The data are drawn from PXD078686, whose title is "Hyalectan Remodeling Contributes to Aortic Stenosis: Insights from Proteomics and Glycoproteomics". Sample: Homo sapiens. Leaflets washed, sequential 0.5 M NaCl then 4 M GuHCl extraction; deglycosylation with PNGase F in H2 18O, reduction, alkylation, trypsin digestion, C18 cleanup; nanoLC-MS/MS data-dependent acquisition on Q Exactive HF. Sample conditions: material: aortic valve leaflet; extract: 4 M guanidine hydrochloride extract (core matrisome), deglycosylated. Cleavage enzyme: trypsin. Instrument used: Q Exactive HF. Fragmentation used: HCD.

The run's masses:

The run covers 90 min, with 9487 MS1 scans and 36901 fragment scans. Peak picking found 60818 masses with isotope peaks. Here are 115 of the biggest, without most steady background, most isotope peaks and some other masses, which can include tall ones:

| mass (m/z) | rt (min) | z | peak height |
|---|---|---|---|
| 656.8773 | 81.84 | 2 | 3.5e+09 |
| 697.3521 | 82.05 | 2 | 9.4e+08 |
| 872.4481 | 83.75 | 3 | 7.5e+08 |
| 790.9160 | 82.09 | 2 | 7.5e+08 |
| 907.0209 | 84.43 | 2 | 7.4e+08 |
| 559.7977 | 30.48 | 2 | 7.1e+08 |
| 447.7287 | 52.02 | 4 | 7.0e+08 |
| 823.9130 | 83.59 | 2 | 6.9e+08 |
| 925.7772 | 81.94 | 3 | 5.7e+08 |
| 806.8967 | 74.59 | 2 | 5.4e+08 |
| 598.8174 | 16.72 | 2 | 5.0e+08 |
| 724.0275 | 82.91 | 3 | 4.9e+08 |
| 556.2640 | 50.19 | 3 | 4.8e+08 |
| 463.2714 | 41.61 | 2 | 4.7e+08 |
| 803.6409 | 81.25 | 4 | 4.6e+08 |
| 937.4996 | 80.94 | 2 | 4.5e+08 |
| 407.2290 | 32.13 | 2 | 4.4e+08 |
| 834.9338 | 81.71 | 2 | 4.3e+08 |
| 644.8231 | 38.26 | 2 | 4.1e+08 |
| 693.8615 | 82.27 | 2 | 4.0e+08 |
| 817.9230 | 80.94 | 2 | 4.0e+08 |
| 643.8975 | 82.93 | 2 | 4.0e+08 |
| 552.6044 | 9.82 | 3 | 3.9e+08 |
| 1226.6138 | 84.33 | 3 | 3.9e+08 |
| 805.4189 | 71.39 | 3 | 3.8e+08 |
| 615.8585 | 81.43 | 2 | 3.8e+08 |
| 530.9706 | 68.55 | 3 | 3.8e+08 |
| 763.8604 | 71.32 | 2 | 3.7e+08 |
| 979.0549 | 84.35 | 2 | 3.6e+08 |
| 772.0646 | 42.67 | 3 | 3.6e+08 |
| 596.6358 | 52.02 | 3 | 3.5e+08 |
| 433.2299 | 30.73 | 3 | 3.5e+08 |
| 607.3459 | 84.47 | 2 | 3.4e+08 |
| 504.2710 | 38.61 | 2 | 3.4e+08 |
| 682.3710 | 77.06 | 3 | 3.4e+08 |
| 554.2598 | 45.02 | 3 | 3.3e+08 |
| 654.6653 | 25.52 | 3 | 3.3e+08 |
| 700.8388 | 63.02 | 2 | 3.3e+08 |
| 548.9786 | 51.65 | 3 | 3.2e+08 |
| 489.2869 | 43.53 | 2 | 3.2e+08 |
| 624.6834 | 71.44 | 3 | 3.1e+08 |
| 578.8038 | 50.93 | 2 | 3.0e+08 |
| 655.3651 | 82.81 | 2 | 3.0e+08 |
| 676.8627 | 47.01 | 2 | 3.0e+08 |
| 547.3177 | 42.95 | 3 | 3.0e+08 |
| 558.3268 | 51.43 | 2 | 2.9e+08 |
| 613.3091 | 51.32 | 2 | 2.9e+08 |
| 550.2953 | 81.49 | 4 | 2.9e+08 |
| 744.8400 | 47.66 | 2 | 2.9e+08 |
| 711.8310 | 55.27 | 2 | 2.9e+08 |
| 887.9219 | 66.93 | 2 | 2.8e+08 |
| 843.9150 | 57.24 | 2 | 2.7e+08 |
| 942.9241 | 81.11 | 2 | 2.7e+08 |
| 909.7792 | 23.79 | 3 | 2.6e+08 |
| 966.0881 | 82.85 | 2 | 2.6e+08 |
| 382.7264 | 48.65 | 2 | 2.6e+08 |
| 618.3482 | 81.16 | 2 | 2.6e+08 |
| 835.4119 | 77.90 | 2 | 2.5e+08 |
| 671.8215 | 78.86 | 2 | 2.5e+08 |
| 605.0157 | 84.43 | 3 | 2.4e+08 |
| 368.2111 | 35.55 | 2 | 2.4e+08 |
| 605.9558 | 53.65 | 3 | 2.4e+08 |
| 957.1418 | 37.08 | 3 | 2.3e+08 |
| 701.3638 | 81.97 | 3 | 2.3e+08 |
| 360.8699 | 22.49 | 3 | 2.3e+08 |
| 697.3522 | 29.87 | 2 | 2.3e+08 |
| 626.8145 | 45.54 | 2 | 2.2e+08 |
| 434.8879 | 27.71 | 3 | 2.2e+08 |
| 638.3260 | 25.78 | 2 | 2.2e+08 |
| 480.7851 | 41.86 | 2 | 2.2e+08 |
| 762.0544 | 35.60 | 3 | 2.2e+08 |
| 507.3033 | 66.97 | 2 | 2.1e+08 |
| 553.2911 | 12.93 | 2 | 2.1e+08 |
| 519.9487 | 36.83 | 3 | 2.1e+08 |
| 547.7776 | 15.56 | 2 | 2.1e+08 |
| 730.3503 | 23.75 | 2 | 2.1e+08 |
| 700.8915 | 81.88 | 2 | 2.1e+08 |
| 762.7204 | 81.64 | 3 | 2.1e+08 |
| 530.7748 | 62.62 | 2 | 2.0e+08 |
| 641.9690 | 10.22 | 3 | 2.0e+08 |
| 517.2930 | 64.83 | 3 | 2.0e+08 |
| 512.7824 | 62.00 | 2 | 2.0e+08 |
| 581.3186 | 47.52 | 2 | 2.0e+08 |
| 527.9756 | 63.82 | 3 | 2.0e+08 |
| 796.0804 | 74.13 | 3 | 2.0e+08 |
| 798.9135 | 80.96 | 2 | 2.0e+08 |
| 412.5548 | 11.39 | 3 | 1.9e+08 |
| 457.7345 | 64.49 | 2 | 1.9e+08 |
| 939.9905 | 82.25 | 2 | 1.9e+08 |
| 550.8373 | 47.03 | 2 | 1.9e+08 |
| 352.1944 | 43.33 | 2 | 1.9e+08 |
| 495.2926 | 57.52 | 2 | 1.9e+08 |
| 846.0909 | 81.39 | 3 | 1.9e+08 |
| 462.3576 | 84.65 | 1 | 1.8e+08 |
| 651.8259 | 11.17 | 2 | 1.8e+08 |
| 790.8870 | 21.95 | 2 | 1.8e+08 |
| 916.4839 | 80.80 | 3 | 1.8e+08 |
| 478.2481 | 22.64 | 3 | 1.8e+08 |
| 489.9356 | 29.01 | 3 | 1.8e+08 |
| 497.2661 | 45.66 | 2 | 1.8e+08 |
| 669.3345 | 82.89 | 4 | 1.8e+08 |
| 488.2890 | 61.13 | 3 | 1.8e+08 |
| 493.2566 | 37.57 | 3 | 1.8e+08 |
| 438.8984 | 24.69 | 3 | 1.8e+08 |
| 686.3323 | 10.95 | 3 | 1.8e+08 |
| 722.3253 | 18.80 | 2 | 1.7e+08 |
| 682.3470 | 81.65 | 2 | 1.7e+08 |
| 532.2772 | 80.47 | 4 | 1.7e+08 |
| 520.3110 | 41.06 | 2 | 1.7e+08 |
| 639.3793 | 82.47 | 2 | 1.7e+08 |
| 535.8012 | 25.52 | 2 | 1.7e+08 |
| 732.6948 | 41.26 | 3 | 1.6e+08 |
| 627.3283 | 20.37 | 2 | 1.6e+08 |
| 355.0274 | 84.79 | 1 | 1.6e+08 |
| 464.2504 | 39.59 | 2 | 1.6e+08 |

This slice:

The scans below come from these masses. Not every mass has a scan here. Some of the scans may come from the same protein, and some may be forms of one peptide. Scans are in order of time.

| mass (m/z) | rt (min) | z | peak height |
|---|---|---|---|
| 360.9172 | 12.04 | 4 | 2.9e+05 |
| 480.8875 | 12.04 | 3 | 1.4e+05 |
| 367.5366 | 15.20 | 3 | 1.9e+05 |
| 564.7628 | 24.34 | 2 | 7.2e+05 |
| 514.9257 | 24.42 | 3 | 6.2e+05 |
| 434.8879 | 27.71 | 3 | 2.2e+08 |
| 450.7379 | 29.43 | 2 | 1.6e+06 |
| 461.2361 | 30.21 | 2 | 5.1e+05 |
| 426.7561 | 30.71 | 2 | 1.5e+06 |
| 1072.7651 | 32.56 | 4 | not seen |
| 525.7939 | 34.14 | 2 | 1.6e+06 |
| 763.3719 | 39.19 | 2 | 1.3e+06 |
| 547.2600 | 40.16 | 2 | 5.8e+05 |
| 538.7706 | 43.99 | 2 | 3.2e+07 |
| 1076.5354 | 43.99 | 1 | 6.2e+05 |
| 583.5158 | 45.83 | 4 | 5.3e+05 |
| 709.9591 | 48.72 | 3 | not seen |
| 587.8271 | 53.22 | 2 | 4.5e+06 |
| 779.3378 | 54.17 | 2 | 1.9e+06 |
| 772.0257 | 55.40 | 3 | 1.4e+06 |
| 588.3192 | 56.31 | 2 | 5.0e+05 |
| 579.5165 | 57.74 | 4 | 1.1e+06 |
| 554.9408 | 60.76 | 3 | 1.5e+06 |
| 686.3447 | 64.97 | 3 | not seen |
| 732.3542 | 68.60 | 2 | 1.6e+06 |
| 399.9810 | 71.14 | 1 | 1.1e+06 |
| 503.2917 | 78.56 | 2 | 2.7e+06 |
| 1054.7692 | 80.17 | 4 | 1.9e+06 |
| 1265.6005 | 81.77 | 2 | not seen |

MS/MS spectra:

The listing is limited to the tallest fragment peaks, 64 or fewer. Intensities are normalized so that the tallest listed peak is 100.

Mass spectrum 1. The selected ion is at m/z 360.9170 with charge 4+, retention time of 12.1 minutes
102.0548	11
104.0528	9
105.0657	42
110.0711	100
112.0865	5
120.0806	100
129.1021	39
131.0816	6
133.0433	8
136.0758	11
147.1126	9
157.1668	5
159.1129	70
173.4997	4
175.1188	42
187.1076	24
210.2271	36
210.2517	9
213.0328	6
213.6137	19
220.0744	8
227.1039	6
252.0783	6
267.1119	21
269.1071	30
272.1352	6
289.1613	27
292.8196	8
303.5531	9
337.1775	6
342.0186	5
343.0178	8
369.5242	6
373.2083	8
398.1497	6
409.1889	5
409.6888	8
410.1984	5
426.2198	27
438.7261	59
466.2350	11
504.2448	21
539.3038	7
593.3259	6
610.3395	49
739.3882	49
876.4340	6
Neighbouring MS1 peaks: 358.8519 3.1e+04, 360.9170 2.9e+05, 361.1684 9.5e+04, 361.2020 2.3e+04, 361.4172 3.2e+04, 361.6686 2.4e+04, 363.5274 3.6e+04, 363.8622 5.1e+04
Putative peptide: SC[+57.0215]SVMHEALHNR (confidence 99%)
Source protein: Immunoglobulin heavy constant gamma 3 (IGHG3, P01860)
Ions assigned:
102.05 E immonium
104.05 M immonium
110.07 H immonium
112.09 R-NH3 immonium
133.04 C(cam) immonium
159.11 SV-CO internal
175.12 y1
187.11 SV internal
213.61 y3 2+
220.07 a2
269.11 MH internal
272.14 y2-NH3
289.16 y2
292.82 y7 3+
369.52 y9 3+
398.15 MHE internal
409.19 y3-NH3
426.22 y3
438.73 y7 2+
504.24 y8 2+
539.30 y4
610.34 y5
739.39 y6
876.43 y7

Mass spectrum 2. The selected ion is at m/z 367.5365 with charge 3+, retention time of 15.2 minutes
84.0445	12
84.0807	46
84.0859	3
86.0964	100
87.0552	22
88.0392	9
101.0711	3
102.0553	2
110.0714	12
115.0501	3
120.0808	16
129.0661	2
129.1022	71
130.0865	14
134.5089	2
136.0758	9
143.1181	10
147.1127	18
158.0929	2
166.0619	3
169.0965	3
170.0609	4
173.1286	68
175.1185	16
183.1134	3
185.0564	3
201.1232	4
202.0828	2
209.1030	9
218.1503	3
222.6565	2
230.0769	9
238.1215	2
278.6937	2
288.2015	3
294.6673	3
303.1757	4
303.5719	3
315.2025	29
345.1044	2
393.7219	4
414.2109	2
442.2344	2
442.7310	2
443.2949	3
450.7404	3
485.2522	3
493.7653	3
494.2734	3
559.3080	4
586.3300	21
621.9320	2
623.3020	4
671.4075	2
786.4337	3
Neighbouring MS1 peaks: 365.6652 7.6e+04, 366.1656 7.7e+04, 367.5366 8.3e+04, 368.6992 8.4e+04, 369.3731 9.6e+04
Putative peptide: SLNDDLKPAK (confidence 99%)
Source protein: Complement C5 (C5, P01031)
Ions assigned:
84.08 K-NH3 immonium
86.10 L/I immonium
87.06 N immonium
88.04 D immonium
129.10 y1-H2O
130.09 y1-NH3
147.11 y1
169.10 PA internal
173.13 a2
183.11 b2-H2O
201.12 b2
202.08 ND-CO internal
218.15 y2
230.08 ND internal
278.69 y5 2+
315.20 y3
345.10 NDD internal
393.72 y7 2+
442.23 b8 2+
443.29 y4
450.74 y8 2+
671.41 y6
786.43 y7

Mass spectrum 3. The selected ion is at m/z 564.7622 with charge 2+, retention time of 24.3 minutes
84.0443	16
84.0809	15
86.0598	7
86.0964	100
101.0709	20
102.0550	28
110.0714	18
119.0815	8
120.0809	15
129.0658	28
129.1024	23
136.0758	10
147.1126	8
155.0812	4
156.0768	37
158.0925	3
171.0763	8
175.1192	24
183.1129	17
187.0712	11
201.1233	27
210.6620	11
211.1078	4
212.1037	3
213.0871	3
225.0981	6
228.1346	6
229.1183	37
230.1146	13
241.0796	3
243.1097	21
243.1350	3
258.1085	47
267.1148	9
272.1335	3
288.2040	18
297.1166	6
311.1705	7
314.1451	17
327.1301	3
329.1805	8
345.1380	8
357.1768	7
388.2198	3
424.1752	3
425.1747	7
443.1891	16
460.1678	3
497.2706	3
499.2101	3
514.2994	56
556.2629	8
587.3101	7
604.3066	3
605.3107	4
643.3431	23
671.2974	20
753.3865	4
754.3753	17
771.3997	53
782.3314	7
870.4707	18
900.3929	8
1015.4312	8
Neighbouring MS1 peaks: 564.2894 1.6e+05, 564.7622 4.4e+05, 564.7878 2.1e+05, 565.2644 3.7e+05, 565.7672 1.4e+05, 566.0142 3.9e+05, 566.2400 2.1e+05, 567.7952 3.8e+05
Putative peptide: IDTQDIEASH (confidence 99%)
Source protein: Complement C5 (C5, P01031)
Ions assigned:
84.04 E-H2O immonium
86.10 L/I immonium
101.07 Q immonium
102.06 E immonium
110.07 H immonium
156.08 y1
201.12 a2
211.11 b2-H2O
225.10 y2-H2O
229.12 b2
243.11 y2
314.15 y3
327.13 DTQ-H2O internal
345.14 DTQ internal
357.18 QDI internal
425.17 y4-H2O
443.19 y4
460.17 DTQD internal
499.21 y9-H2O 2+
671.30 y6
782.33 y7-NH3
900.39 y8
1015.43 y9

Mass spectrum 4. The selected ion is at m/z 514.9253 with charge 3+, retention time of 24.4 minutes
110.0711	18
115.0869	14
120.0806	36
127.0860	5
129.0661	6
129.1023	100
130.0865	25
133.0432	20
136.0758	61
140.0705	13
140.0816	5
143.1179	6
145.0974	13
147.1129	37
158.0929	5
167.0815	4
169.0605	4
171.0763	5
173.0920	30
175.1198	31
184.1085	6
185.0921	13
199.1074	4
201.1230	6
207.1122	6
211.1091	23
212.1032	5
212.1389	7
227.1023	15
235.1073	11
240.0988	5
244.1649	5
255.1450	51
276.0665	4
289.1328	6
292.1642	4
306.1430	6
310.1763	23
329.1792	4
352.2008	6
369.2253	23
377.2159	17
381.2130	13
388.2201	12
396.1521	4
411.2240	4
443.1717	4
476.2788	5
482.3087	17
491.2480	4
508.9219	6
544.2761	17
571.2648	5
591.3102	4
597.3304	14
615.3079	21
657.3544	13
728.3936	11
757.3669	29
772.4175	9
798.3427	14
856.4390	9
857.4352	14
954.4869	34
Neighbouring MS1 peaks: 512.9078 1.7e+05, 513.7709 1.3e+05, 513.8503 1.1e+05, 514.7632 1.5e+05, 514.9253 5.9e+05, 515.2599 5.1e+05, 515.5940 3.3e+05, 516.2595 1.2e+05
Putative peptide: QTAC[+57.0215]KPEIAYAYK (confidence 99%)
Source protein: Complement C5 (C5, P01031)
Ions assigned:
129.10 y1-H2O
130.09 y1-NH3
133.04 C(cam) immonium
136.08 Y immonium
147.11 y1
212.10 b2-H2O
292.16 y2-H2O
306.14 AYA internal
310.18 y2
381.21 y3
411.22 PEIA internal
443.17 b4-H2O
491.25 b9-H2O 2+
508.92 p-H2O 3+
544.28 y4
571.26 b5-H2O
615.31 y5
728.39 y6
798.34 b7-NH3
857.44 y7
954.49 y8

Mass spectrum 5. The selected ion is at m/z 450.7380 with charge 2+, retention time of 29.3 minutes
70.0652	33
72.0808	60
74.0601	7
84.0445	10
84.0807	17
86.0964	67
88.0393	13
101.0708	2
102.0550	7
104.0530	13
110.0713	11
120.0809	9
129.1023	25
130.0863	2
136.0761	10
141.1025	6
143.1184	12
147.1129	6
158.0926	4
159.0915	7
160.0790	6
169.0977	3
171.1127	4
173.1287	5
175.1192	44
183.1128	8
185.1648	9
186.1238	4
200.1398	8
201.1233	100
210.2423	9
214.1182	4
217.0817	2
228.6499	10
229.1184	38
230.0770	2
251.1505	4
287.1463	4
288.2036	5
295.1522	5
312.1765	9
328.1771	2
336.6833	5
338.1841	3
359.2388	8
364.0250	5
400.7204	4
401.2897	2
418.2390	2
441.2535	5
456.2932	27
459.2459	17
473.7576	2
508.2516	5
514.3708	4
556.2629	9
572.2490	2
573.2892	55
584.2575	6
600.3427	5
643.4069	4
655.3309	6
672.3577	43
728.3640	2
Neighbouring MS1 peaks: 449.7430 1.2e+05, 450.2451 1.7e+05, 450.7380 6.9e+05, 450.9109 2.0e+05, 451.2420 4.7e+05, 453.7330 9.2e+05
Putative peptide: no peptide assigned

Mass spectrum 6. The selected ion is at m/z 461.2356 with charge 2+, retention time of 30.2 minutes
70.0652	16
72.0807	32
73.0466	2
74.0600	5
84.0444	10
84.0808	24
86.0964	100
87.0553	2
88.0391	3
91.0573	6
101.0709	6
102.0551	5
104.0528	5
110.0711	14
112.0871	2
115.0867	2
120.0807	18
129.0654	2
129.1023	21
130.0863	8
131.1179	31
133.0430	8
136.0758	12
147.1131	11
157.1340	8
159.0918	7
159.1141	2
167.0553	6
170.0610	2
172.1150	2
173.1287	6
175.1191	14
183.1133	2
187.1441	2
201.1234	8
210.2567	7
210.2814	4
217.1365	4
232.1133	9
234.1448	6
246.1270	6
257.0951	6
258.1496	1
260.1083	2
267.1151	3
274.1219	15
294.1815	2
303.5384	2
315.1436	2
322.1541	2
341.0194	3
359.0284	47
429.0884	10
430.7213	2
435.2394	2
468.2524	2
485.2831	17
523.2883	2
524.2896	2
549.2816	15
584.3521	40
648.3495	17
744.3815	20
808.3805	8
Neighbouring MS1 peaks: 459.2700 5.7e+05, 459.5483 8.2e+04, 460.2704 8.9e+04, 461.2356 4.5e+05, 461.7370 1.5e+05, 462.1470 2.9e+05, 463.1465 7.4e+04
Putative peptide: LC[+57.0215]VNLM[+15.9949]R (confidence 95%)
Source protein: Complement C1q subcomponent subunit B (C1QB, P02746)
Ions assigned:
72.08 V immonium
86.10 L/I immonium
87.06 N immonium
104.05 M immonium
112.09 R-NH3 immonium
133.04 C(cam) immonium
175.12 y1
246.13 a2
274.12 b2
322.15 y2
435.24 y3
485.28 y4-CH4SO
549.28 y4
584.35 y5-CH4SO
648.35 y5
744.38 y6-CH4SO
808.38 y6

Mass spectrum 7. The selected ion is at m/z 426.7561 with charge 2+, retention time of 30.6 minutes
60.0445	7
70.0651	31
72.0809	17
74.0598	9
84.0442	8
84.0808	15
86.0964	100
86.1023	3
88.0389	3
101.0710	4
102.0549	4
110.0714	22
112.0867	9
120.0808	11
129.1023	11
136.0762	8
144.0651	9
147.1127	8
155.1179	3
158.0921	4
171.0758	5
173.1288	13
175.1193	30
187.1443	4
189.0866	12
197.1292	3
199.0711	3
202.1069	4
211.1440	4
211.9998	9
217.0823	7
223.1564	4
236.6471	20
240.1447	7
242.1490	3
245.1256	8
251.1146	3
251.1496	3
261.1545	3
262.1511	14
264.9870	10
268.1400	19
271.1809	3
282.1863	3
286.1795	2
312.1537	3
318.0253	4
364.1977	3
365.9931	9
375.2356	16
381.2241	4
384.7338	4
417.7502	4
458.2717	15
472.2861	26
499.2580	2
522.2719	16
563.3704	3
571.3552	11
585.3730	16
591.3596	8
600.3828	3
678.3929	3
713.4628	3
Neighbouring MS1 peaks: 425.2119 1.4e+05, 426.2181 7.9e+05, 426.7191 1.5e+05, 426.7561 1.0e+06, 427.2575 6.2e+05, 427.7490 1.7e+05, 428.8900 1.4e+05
Putative peptide: [-17.0265]-QRPILSR (confidence 65%); [-17.0265]-QRIPLSR (confidence 25%)
These differ by one swap of neighbours.
Source protein: Isoform 3 of Cytosolic carboxypeptidase 1 (AGTPBP1, Q9UPW5-3), if the peptide is right
Ions assigned, taking the likeliest candidate:
60.04 S immonium
70.07 P immonium
84.04 a1
86.10 L/I immonium
101.07 Q immonium
112.09 R-NH3 immonium
158.09 y1-NH3
175.12 y1
211.14 PI internal
240.14 a2
245.13 y2-NH3
251.11 b2-NH3
262.15 y2
268.14 b2
375.24 y3
417.75 p-H2O 2+
563.37 a5
585.37 y5
591.36 b5
678.39 b6

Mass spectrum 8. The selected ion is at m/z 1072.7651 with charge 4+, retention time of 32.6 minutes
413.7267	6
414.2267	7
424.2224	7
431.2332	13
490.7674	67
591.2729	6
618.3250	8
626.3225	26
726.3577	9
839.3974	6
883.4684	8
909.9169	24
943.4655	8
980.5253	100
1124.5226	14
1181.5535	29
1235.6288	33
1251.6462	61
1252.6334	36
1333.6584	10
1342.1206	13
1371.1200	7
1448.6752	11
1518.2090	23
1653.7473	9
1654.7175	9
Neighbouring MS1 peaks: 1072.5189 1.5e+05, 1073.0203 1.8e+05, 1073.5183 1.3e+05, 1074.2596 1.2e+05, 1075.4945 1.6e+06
Putative peptide: unassigned

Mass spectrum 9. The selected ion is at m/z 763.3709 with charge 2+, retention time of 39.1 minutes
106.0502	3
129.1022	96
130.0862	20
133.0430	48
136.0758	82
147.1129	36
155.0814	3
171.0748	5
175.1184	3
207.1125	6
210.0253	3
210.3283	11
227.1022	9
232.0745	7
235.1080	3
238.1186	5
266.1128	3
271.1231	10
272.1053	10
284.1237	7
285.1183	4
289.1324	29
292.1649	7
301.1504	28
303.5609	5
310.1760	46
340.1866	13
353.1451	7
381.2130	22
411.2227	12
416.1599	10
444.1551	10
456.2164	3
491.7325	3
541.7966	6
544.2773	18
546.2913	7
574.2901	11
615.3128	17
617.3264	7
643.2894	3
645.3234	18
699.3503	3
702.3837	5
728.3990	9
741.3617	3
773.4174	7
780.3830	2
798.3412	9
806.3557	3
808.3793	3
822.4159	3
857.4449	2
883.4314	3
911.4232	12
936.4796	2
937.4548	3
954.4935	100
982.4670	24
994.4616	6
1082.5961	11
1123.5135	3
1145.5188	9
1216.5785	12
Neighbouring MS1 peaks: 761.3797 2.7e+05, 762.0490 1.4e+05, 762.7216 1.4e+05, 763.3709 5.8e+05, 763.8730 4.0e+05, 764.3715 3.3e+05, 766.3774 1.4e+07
Against scan 4, the neutral mass is about 17.03 Da lighter. Recurring here: scan 4's y1, y2, y3, y4, y5, y6, y7 and y8.
Putative peptide: [-17.0265]-QTAC[+57.0215]KPEIAYAYK (confidence 99%)
Source protein: Complement C5 (C5, P01031)
Ions assigned:
129.10 y1-H2O
130.09 y1-NH3
133.04 C(cam) immonium
136.08 Y immonium
147.11 y1
207.11 AY-CO internal
227.10 PE internal
232.07 AC[+57.0215] internal
235.11 AY internal
266.11 b3-H2O
284.12 b3
289.13 C[+57.0215]K internal
292.16 y2-H2O
310.18 y2
340.19 PEI internal
381.21 y3
411.22 PEIA internal
416.16 a4
444.16 b4
456.22 b8 2+
491.73 b9 2+
541.80 y9 2+
544.28 y4
574.29 PEIAY internal
615.31 y5
645.32 PEIAYA internal
699.35 y12-NH3 2+
728.40 y6
798.34 b7
857.44 y7
883.43 a8
911.42 b8
936.48 y8-H2O
954.49 y8
982.47 b9
1082.60 y9
1145.52 b10
1216.58 b11

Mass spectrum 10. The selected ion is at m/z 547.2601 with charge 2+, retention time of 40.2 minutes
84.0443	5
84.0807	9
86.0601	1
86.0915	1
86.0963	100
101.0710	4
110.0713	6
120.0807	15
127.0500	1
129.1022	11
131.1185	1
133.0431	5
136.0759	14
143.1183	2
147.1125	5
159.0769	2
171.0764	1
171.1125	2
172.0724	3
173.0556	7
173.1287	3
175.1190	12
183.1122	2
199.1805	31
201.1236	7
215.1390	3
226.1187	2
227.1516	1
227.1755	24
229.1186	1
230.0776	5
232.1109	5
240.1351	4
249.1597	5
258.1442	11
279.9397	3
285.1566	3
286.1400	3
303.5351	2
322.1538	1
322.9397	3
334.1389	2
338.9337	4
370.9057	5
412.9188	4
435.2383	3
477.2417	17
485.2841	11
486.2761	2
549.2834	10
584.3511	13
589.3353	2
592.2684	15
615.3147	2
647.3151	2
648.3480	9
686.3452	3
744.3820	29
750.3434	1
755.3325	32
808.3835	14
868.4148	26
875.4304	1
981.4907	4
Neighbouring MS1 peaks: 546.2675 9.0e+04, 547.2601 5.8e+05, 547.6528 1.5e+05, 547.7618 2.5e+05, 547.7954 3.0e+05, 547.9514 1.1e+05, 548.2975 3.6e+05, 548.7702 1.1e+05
Compared with scan 6, this peptide measures about 172.05 Da heavier. Recurring here: scan 6's y1, y2, y3, y4, y5 and y6.
Putative peptide: GN[+0.9840]LC[+57.0215]VNLM[+15.9949]R (confidence 98%)
Source protein: Complement C1q subcomponent subunit B (C1QB, P02746)
Ions assigned:
86.10 L/I immonium
133.04 C(cam) immonium
173.06 b2
175.12 y1
258.14 a3
286.14 b3
322.15 y2
435.24 y3
485.28 y4-CH4SO
549.28 y4
584.35 y5-CH4SO
648.35 y5
744.38 y6-CH4SO
755.33 b7-NH3
808.38 y6

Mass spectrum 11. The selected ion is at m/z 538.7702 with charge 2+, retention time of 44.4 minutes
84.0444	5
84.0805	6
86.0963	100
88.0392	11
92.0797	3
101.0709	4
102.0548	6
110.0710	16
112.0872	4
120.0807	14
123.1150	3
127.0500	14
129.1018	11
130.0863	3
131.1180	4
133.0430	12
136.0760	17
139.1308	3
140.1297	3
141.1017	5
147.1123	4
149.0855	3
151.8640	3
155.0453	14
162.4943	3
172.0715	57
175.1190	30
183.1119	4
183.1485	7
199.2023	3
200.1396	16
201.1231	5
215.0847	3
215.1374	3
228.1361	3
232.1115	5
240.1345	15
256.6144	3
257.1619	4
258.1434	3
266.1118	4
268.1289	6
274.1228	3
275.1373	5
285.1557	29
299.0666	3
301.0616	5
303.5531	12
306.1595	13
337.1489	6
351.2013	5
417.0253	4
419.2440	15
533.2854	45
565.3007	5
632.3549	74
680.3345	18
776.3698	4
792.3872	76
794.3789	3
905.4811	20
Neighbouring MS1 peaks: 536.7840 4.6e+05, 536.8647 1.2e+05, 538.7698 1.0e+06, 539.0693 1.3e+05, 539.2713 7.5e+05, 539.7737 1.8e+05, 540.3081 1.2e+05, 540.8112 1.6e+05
Putative peptide: GNLC[+57.0215]VNLMR (confidence 99%)
Source protein: Complement C1q subcomponent subunit B (C1QB, P02746)
Ions assigned:
86.10 L/I immonium
112.09 R-NH3 immonium
133.04 C(cam) immonium
155.05 b2-NH3
172.07 b2
175.12 y1
200.14 NL-CO internal
228.14 NL internal
257.16 a3
268.13 b3-NH3
274.12 LC[+57.0215] internal
285.16 b3
306.16 y2
419.24 y3
533.29 y4
632.35 y5
792.39 y6

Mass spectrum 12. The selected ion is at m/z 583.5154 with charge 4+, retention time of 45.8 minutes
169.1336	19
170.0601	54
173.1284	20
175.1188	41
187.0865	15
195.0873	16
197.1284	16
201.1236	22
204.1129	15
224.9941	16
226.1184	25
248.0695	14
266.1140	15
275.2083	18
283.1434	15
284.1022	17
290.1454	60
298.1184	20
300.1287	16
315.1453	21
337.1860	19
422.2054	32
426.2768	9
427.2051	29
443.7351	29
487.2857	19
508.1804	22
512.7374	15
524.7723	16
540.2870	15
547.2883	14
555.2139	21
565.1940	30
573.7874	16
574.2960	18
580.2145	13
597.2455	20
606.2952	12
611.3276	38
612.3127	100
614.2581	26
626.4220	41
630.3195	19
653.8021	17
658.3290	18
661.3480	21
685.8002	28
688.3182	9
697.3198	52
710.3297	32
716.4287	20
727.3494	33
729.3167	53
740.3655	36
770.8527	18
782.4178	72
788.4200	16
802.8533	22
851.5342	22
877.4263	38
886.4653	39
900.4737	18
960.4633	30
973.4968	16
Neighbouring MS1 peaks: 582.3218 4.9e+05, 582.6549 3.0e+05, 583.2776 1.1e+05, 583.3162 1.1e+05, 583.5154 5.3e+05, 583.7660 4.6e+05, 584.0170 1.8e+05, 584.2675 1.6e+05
Putative peptide: WQQGNIFSC[+57.0215]SVM[+15.9949]HEALHN[+0.9840]R (confidence 99%)
Source protein: Immunoglobulin heavy constant gamma 3 (IGHG3, P01860)
Ions assigned:
175.12 y1
290.15 y2
298.12 b2-NH3
300.13 QGN internal
315.15 b2
427.21 y3
512.74 y8 2+
540.29 y4
597.25 b5-NH3
611.33 y5
653.80 y11-CH4SO 2+
685.80 y11 2+
697.32 y12-CH4SO 2+
710.33 b6-NH3
727.35 b6
729.32 y12 2+
740.37 y6
770.85 y13-CH4SO 2+
802.85 y13 2+
877.43 y7
960.46 y8-CH4SO

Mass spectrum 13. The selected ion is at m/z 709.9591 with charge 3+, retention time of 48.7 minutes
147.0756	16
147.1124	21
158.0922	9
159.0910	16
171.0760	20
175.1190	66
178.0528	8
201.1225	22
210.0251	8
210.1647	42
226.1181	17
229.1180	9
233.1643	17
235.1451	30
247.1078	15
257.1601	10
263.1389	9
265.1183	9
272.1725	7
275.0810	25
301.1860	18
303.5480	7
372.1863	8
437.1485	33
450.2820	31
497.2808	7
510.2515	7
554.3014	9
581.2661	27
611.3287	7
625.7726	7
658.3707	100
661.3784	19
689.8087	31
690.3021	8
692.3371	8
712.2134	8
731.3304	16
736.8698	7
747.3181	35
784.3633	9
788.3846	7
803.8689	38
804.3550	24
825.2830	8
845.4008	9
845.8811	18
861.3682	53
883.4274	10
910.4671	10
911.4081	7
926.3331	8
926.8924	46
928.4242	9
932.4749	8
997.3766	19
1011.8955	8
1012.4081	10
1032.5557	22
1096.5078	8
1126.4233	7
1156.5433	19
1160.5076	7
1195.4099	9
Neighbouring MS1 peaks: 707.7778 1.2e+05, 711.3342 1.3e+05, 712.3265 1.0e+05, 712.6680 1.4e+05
Putative peptide: no reliable match

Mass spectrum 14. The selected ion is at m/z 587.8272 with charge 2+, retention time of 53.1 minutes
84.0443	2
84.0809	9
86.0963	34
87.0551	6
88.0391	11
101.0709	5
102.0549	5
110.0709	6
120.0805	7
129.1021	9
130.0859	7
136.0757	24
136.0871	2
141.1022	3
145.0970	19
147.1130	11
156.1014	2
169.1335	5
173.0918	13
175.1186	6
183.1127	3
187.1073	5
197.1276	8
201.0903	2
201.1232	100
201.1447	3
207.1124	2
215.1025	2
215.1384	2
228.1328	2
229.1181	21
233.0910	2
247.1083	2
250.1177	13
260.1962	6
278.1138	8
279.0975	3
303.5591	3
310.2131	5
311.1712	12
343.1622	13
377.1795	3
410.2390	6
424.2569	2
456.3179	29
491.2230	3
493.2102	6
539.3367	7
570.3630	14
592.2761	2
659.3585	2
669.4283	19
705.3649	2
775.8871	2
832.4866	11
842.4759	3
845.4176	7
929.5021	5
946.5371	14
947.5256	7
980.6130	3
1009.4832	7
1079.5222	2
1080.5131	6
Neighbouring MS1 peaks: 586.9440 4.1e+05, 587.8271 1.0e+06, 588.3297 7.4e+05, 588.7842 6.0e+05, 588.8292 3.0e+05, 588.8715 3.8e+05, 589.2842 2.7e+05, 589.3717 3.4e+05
Putative peptide: DINYVNPVIK (confidence 99%)
Source protein: Complement C5 (C5, P01031)
Ions assigned:
84.08 K-NH3 immonium
86.10 L/I immonium
87.06 N immonium
88.04 a1
129.10 y1-H2O
130.09 y1-NH3
136.08 Y immonium
147.11 y1
169.13 PV-CO internal
197.13 PV internal
201.12 a2
228.13 IN internal
229.12 b2
250.12 NY-CO internal
260.20 y2
278.11 NY internal
310.21 PVI internal
311.17 VNP internal
343.16 b3
377.18 NYV internal
410.24 VNPV internal
424.26 NPVI internal
456.32 y4
491.22 NYVN internal
570.36 y5
669.43 y6
832.49 y7
929.50 y8-NH3
946.54 y8

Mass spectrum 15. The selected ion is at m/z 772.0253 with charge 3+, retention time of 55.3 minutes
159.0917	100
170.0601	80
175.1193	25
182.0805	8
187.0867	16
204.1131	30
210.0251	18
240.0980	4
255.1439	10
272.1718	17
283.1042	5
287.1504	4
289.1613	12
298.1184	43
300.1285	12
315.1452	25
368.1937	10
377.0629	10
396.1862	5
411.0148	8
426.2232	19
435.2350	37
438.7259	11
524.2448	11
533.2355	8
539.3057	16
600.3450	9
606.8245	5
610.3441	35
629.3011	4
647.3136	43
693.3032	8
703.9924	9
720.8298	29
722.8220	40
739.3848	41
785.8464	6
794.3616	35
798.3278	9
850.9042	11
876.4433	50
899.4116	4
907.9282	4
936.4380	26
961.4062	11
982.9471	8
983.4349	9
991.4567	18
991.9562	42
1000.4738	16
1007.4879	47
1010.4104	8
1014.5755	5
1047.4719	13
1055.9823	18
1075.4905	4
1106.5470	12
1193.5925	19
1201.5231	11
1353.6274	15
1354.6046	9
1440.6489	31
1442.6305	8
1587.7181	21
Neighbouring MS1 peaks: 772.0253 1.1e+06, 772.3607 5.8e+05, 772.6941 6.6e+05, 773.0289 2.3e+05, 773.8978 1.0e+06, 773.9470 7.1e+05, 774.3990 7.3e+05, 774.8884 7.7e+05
Relative to scan 1, the neutral mass is about 873.42 Da heavier. Recurring here: scan 1's y1, y2, y3, y4, y5, y6, y7 and y7 2+.
Putative peptide: WQQGNIFSC[+57.0215]SVMHEALHNR (confidence 99%)
Source protein: Immunoglobulin heavy constant gamma 3 (IGHG3, P01860)
Ions assigned:
159.09 W immonium
175.12 y1
287.15 a2
289.16 y2
298.12 b2-NH3
300.13 QGN internal
315.15 b2
426.22 y3
438.73 y7 2+
539.31 y4
610.34 y5
720.83 y12 2+
739.38 y6
785.85 y13-NH3 2+
794.36 y13 2+
850.90 y14 2+
876.44 y7
899.41 y15-NH3 2+
907.93 y15 2+
936.44 y16 2+
991.46 y17-H2O 2+
991.96 y17-NH3 2+
1000.47 y17 2+
1007.49 y8
1055.98 y18-NH3 2+
1106.55 y9
1193.59 y10
1353.63 y11
1440.65 y12
1587.72 y13

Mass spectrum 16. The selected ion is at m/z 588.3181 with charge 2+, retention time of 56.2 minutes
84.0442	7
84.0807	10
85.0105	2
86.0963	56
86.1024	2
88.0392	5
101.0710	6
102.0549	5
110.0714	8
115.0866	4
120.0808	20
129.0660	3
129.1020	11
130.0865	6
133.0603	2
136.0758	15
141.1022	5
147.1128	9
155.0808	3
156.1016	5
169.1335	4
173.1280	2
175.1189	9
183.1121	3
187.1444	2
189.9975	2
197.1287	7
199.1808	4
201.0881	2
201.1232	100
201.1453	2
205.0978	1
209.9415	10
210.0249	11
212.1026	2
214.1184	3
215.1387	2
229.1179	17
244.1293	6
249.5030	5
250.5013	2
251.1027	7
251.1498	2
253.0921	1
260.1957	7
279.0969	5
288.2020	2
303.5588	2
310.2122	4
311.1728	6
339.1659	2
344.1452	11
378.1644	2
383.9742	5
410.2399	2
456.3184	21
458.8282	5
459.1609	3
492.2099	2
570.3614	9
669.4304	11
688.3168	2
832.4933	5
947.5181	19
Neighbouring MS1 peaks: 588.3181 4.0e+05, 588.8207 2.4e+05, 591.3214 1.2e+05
Relative to scan 14, this peptide measures about 0.98 Da heavier. Shared peaks include that scan's b2, y1, y2, y4, y5, y6 and y7. Moved by the same mass: that scan's b3 to 344.15, y8 to 947.52.
Putative peptide: DIN[+0.9840]YVNPVIK (confidence 99%)
Source protein: Complement C5 (C5, P01031)
Ions assigned:
84.08 K-NH3 immonium
86.10 L/I immonium
88.04 a1
129.10 y1-H2O
130.09 y1-NH3
136.08 Y immonium
147.11 y1
169.13 PV-CO internal
197.13 PV internal
201.12 a2
212.10 NP internal
214.12 VN internal
229.12 b2
251.10 N[+0.9840]Y-CO internal
260.20 y2
279.10 N[+0.9840]Y internal
310.21 PVI internal
311.17 VNP internal
344.15 b3
378.16 N[+0.9840]YV internal
410.24 VNPV internal
456.32 y4
492.21 N[+0.9840]YVN internal
570.36 y5
669.43 y6
832.49 y7
947.52 y8

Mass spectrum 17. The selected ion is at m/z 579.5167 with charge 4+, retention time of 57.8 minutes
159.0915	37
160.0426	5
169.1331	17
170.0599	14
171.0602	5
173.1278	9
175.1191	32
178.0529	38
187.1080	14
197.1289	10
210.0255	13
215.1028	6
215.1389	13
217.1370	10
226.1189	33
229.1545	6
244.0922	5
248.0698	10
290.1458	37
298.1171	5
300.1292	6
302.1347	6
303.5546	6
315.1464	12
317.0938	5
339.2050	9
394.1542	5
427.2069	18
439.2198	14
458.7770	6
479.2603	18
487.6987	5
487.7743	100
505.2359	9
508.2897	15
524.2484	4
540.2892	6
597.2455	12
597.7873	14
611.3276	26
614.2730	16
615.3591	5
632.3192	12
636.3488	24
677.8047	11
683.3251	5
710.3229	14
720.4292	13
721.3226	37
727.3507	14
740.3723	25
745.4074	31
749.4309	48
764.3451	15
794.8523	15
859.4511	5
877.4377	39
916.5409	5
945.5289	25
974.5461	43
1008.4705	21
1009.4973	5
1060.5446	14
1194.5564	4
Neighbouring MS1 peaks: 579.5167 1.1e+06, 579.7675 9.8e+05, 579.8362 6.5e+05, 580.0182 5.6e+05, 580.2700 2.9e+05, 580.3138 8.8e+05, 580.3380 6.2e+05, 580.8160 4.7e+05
Compared with scan 15, the neutral mass is about 0.98 Da heavier. The peaks in common include that scan's b2 and y1. Shifted by that mass: that scan's y2 to 290.15, y3 to 427.21, y4 to 540.29, y5 to 611.33, y6 to 740.37.
Putative peptide: WQQGNIFSC[+57.0215]SVMHEALHN[+0.9840]R (confidence 99%)
Source protein: Immunoglobulin heavy constant gamma 3 (IGHG3, P01860)
Ions assigned:
159.09 W immonium
175.12 y1
290.15 y2
298.12 b2-NH3
300.13 QGN internal
315.15 b2
427.21 y3
439.22 y7 2+
540.29 y4
597.25 b5-NH3
597.79 y10 2+
611.33 y5
614.27 b5
677.80 y11 2+
710.32 y18 3+
721.32 y12 2+
727.35 b6
740.37 y6
794.85 y13 2+
877.44 y7
1008.47 y8
1194.56 y10

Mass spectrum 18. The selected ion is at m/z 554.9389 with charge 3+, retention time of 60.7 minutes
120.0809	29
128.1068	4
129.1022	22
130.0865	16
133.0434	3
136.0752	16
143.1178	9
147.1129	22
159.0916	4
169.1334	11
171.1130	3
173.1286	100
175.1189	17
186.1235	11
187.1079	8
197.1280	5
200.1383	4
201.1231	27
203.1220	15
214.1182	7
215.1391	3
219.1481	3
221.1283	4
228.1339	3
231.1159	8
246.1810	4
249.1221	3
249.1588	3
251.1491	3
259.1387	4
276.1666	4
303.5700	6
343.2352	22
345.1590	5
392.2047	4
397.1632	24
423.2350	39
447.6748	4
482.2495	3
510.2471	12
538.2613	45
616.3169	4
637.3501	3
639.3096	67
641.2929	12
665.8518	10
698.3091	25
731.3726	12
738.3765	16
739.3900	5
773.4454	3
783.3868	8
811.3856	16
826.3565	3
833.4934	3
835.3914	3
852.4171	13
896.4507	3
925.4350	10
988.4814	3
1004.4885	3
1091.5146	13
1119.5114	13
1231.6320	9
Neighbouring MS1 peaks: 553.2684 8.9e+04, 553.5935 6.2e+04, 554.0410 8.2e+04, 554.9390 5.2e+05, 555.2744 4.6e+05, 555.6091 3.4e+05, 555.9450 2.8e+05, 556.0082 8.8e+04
Putative peptide: VC[+57.0215]HLMGINVTDFTR (confidence 99%)
Source protein: Myosin-11 (MYH11, P35749)
Ions assigned:
120.08 F immonium
133.04 C(cam) immonium
143.12 GI-CO internal
171.11 GI internal
173.13 VT-CO internal
175.12 y1
186.12 NV-CO internal
200.14 IN-CO internal
201.12 VT internal
214.12 NV internal
221.13 FT-CO internal
228.13 IN internal
249.12 FT internal
251.15 HL internal
259.14 y2-NH3
276.17 y2
397.16 b3
423.24 y3
510.25 b4
538.26 y4
639.31 y5
641.29 b5
698.31 b6
738.38 y6
811.39 b7
835.39 y7-NH3
852.42 y7
925.44 b8

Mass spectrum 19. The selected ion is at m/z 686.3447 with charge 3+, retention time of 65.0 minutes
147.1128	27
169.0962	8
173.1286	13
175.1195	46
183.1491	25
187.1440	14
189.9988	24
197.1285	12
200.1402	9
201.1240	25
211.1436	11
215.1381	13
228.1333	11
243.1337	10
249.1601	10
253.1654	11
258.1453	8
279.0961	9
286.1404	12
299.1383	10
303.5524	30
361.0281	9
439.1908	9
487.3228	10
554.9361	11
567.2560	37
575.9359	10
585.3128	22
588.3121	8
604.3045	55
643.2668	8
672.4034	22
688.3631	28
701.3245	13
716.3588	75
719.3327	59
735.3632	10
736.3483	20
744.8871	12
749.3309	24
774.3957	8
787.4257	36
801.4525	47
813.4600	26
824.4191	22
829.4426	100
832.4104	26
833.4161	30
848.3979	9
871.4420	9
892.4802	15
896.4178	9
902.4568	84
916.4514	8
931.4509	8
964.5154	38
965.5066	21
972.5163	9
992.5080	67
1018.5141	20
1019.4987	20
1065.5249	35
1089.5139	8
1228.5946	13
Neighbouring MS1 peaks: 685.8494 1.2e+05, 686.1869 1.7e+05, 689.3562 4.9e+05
Putative peptide: LRPMSMLYYDDGQNIIK (confidence 99%)
Source protein: Inhibin beta A chain (INHBA, P08476)
Ions assigned:
147.11 y1
175.12 b3-H2O 2+
187.14 y3 2+
253.17 b2-NH3
487.32 y4
585.31 b5
672.40 y6
688.36 a6
716.36 b6
787.43 y7
801.45 a7
829.44 b7
902.46 y8
964.52 a8
992.51 b8
1065.52 y9
1228.59 y10

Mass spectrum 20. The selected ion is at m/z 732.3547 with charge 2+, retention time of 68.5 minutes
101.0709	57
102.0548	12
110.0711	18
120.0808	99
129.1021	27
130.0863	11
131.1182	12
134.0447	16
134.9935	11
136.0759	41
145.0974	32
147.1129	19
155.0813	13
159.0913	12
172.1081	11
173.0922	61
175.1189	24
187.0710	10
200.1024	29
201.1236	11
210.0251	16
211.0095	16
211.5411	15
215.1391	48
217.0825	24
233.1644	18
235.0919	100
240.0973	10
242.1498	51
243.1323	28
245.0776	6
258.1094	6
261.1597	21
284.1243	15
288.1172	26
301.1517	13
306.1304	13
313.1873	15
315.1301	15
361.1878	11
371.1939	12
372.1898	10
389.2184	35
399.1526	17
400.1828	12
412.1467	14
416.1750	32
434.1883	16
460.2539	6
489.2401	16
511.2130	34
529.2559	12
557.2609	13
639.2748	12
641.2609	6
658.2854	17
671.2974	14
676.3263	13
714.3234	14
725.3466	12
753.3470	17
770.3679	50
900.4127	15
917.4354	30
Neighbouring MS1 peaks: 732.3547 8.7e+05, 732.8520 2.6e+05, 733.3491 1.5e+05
Putative peptide: LEQGENVFLQATD (confidence 99%)
Source protein: Complement C1q subcomponent subunit B (C1QB, P02746)
Ions assigned:
101.07 Q immonium
102.05 E immonium
120.08 F immonium
134.04 y1
145.10 AT-CO internal
155.08 AT-H2O internal
172.11 QA-CO internal
173.09 AT internal
187.07 GE internal
200.10 QA internal
215.14 a2
217.08 y2-H2O
233.16 FL-CO internal
235.09 y2
240.10 EQ-H2O internal
242.15 LQ internal
243.13 b2
258.11 EQ internal
261.16 FL internal
288.12 y3-H2O
301.15 QAT internal
306.13 y3
313.19 LQA internal
315.13 EQG internal
361.19 NVF internal
371.19 b3
389.22 FLQ internal
400.18 GENV internal
416.18 y4-H2O
434.19 y4
460.25 FLQA internal
529.26 y5-H2O
557.26 b5
671.30 b6
676.33 y6-H2O
753.35 b7-NH3
770.37 b7
900.41 b8-NH3
917.44 b8

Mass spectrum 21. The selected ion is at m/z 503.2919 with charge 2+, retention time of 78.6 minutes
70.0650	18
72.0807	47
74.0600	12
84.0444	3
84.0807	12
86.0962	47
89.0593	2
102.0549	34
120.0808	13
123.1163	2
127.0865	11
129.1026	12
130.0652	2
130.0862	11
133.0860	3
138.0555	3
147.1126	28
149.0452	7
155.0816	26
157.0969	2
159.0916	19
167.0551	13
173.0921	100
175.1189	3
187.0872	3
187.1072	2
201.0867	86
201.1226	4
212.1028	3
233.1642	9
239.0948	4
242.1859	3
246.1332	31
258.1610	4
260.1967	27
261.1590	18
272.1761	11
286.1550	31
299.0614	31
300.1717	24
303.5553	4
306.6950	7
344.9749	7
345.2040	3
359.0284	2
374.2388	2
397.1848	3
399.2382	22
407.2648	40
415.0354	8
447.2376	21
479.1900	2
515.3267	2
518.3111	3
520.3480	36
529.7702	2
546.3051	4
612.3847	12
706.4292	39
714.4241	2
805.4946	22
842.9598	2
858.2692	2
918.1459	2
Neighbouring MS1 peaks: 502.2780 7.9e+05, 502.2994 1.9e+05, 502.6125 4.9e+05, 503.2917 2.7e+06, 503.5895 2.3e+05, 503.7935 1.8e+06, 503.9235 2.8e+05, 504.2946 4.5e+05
Putative peptide: AEVWLFLK (confidence 99%)
Source protein: Inhibin beta A chain (INHBA, P08476)
Ions assigned:
72.08 V immonium
84.04 E-H2O immonium
84.08 K-NH3 immonium
86.10 L/I immonium
102.05 E immonium
120.08 F immonium
129.10 y1-H2O
130.09 y1-NH3
147.11 y1
159.09 W immonium
173.09 a2
201.09 b2
233.16 LF-CO internal
242.19 y2-H2O
258.16 VW-CO internal
260.20 y2
261.16 LF internal
272.18 WL-CO internal
286.16 VW internal
300.17 WL internal
345.20 y5-NH3 2+
399.24 VWL internal
407.26 y3
447.24 WLF internal
520.35 y4
546.31 VWLF internal
706.43 y5
805.49 y6

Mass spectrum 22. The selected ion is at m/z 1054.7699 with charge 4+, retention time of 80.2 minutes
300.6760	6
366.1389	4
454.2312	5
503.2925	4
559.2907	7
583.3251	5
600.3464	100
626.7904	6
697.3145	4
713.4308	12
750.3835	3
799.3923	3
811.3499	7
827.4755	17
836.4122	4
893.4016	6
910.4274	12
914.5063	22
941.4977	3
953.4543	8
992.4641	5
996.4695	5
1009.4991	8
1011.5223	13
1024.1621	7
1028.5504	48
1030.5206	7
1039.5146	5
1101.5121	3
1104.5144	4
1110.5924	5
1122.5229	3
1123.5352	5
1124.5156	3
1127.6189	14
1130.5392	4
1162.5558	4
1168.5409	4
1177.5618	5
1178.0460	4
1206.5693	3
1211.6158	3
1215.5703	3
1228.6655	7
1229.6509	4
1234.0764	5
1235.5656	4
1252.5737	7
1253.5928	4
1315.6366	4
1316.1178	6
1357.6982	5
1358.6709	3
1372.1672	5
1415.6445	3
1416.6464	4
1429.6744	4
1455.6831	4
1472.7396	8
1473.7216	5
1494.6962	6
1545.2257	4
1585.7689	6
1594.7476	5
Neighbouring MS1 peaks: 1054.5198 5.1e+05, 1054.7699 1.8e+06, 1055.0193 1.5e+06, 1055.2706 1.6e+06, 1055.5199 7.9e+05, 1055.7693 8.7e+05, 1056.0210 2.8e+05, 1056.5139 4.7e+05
Putative peptide: unknown

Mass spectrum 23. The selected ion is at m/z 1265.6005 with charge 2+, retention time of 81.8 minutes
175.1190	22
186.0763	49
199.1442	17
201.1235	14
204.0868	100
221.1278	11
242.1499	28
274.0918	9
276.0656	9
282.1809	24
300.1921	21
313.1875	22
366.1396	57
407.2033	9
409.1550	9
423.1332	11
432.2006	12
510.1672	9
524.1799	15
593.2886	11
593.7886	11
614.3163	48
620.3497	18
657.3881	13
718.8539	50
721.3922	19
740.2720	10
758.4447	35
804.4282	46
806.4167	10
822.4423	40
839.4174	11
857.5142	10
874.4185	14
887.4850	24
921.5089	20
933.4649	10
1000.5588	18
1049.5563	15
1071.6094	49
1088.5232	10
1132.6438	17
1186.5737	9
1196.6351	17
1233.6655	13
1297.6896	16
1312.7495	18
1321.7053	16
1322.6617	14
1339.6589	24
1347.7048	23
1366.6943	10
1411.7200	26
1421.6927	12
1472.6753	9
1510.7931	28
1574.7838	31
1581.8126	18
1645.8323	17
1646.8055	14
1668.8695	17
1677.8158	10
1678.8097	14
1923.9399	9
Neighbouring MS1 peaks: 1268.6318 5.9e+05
Putative peptide: VVTFC[+57.0215]DYAYNTFQVTTGGM[+15.9949]VLK (confidence 99%)
Source protein: Complement C1q subcomponent subunit B (C1QB, P02746)
Ions assigned:
199.14 b2
282.18 b3-H2O
300.19 b3
409.16 TFC[+57.0215] internal
423.13 FC[+57.0215]D internal
510.17 C[+57.0215]DYA internal
524.18 TFC[+57.0215]D internal
620.35 y6
721.39 y7
758.44 y8-CH4SO
804.43 y8-H2O
822.44 y8
857.51 y9-CH4SO
921.51 y9
1049.56 y10
1132.64 y11-CH4SO
1196.64 y11
1297.69 y12
1411.72 y13
1510.79 y14-CH4SO
1574.78 y14
1645.83 y15
1923.94 y17

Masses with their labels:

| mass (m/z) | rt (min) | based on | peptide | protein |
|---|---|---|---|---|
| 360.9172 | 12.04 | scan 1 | SC[+57.0215]SVMHEALHNR | IGHG3 |
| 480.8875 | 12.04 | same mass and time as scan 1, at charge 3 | SC[+57.0215]SVMHEALHNR | IGHG3 |
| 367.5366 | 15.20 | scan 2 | SLNDDLKPAK | C5 |
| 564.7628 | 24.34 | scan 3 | IDTQDIEASH | C5 |
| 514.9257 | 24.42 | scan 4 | QTAC[+57.0215]KPEIAYAYK | C5 |
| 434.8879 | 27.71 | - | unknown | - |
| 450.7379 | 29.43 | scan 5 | unknown | - |
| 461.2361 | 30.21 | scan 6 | LC[+57.0215]VNLM[+15.9949]R | C1QB |
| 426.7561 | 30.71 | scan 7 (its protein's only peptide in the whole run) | [-17.0265]-QRPILSR (uncertain) | AGTPBP1, if the peptide is right (rests on one peptide) |
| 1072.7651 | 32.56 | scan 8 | unknown | - |
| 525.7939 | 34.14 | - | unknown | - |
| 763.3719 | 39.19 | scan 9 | [-17.0265]-QTAC[+57.0215]KPEIAYAYK | C5 |
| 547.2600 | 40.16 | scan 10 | GN[+0.9840]LC[+57.0215]VNLM[+15.9949]R | C1QB |
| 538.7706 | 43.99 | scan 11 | GNLC[+57.0215]VNLMR | C1QB |
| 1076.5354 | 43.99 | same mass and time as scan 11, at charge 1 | GNLC[+57.0215]VNLMR | C1QB |
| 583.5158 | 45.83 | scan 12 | WQQGNIFSC[+57.0215]SVM[+15.9949]HEALHN[+0.9840]R | IGHG3 |
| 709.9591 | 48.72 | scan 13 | unknown | - |
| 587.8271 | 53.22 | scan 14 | DINYVNPVIK | C5 |
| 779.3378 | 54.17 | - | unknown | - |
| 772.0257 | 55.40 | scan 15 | WQQGNIFSC[+57.0215]SVMHEALHNR | IGHG3 |
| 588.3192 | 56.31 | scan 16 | DIN[+0.9840]YVNPVIK | C5 |
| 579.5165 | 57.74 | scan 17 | WQQGNIFSC[+57.0215]SVMHEALHN[+0.9840]R | IGHG3 |
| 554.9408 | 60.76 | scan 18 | VC[+57.0215]HLMGINVTDFTR | MYH11 |
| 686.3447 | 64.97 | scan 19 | LRPMSMLYYDDGQNIIK | INHBA |
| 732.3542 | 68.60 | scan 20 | LEQGENVFLQATD | C1QB |
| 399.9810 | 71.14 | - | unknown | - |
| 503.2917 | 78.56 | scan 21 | AEVWLFLK | INHBA |
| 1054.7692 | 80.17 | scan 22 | unknown | - |
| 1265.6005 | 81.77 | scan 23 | VVTFC[+57.0215]DYAYNTFQVTTGGM[+15.9949]VLK | C1QB |

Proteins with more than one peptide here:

- Scans 1, 12, 15 and 17: 2 peptides of Immunoglobulin heavy constant gamma 3 (IGHG3, P01860). These scans cover residues 347-365 of its 446 residues.
- Scans 2, 3, 4, 9, 14 and 16: 4 peptides of Complement C5 (C5, P01031). These scans cover residues 147-156, 1263-1272, 1381-1390 and 1550-1562 of its 1676 residues.
- Scans 6, 10, 11, 20 and 23: 4 peptides of Complement C1q subcomponent subunit B (C1QB, P02746). These scans cover residues 178-186 and 194-228 of its 253 residues.
- Scans 19 and 21: 2 peptides of Inhibin beta A chain (INHBA, P08476). These scans cover residues 153-160 and 396-412 of its 426 residues.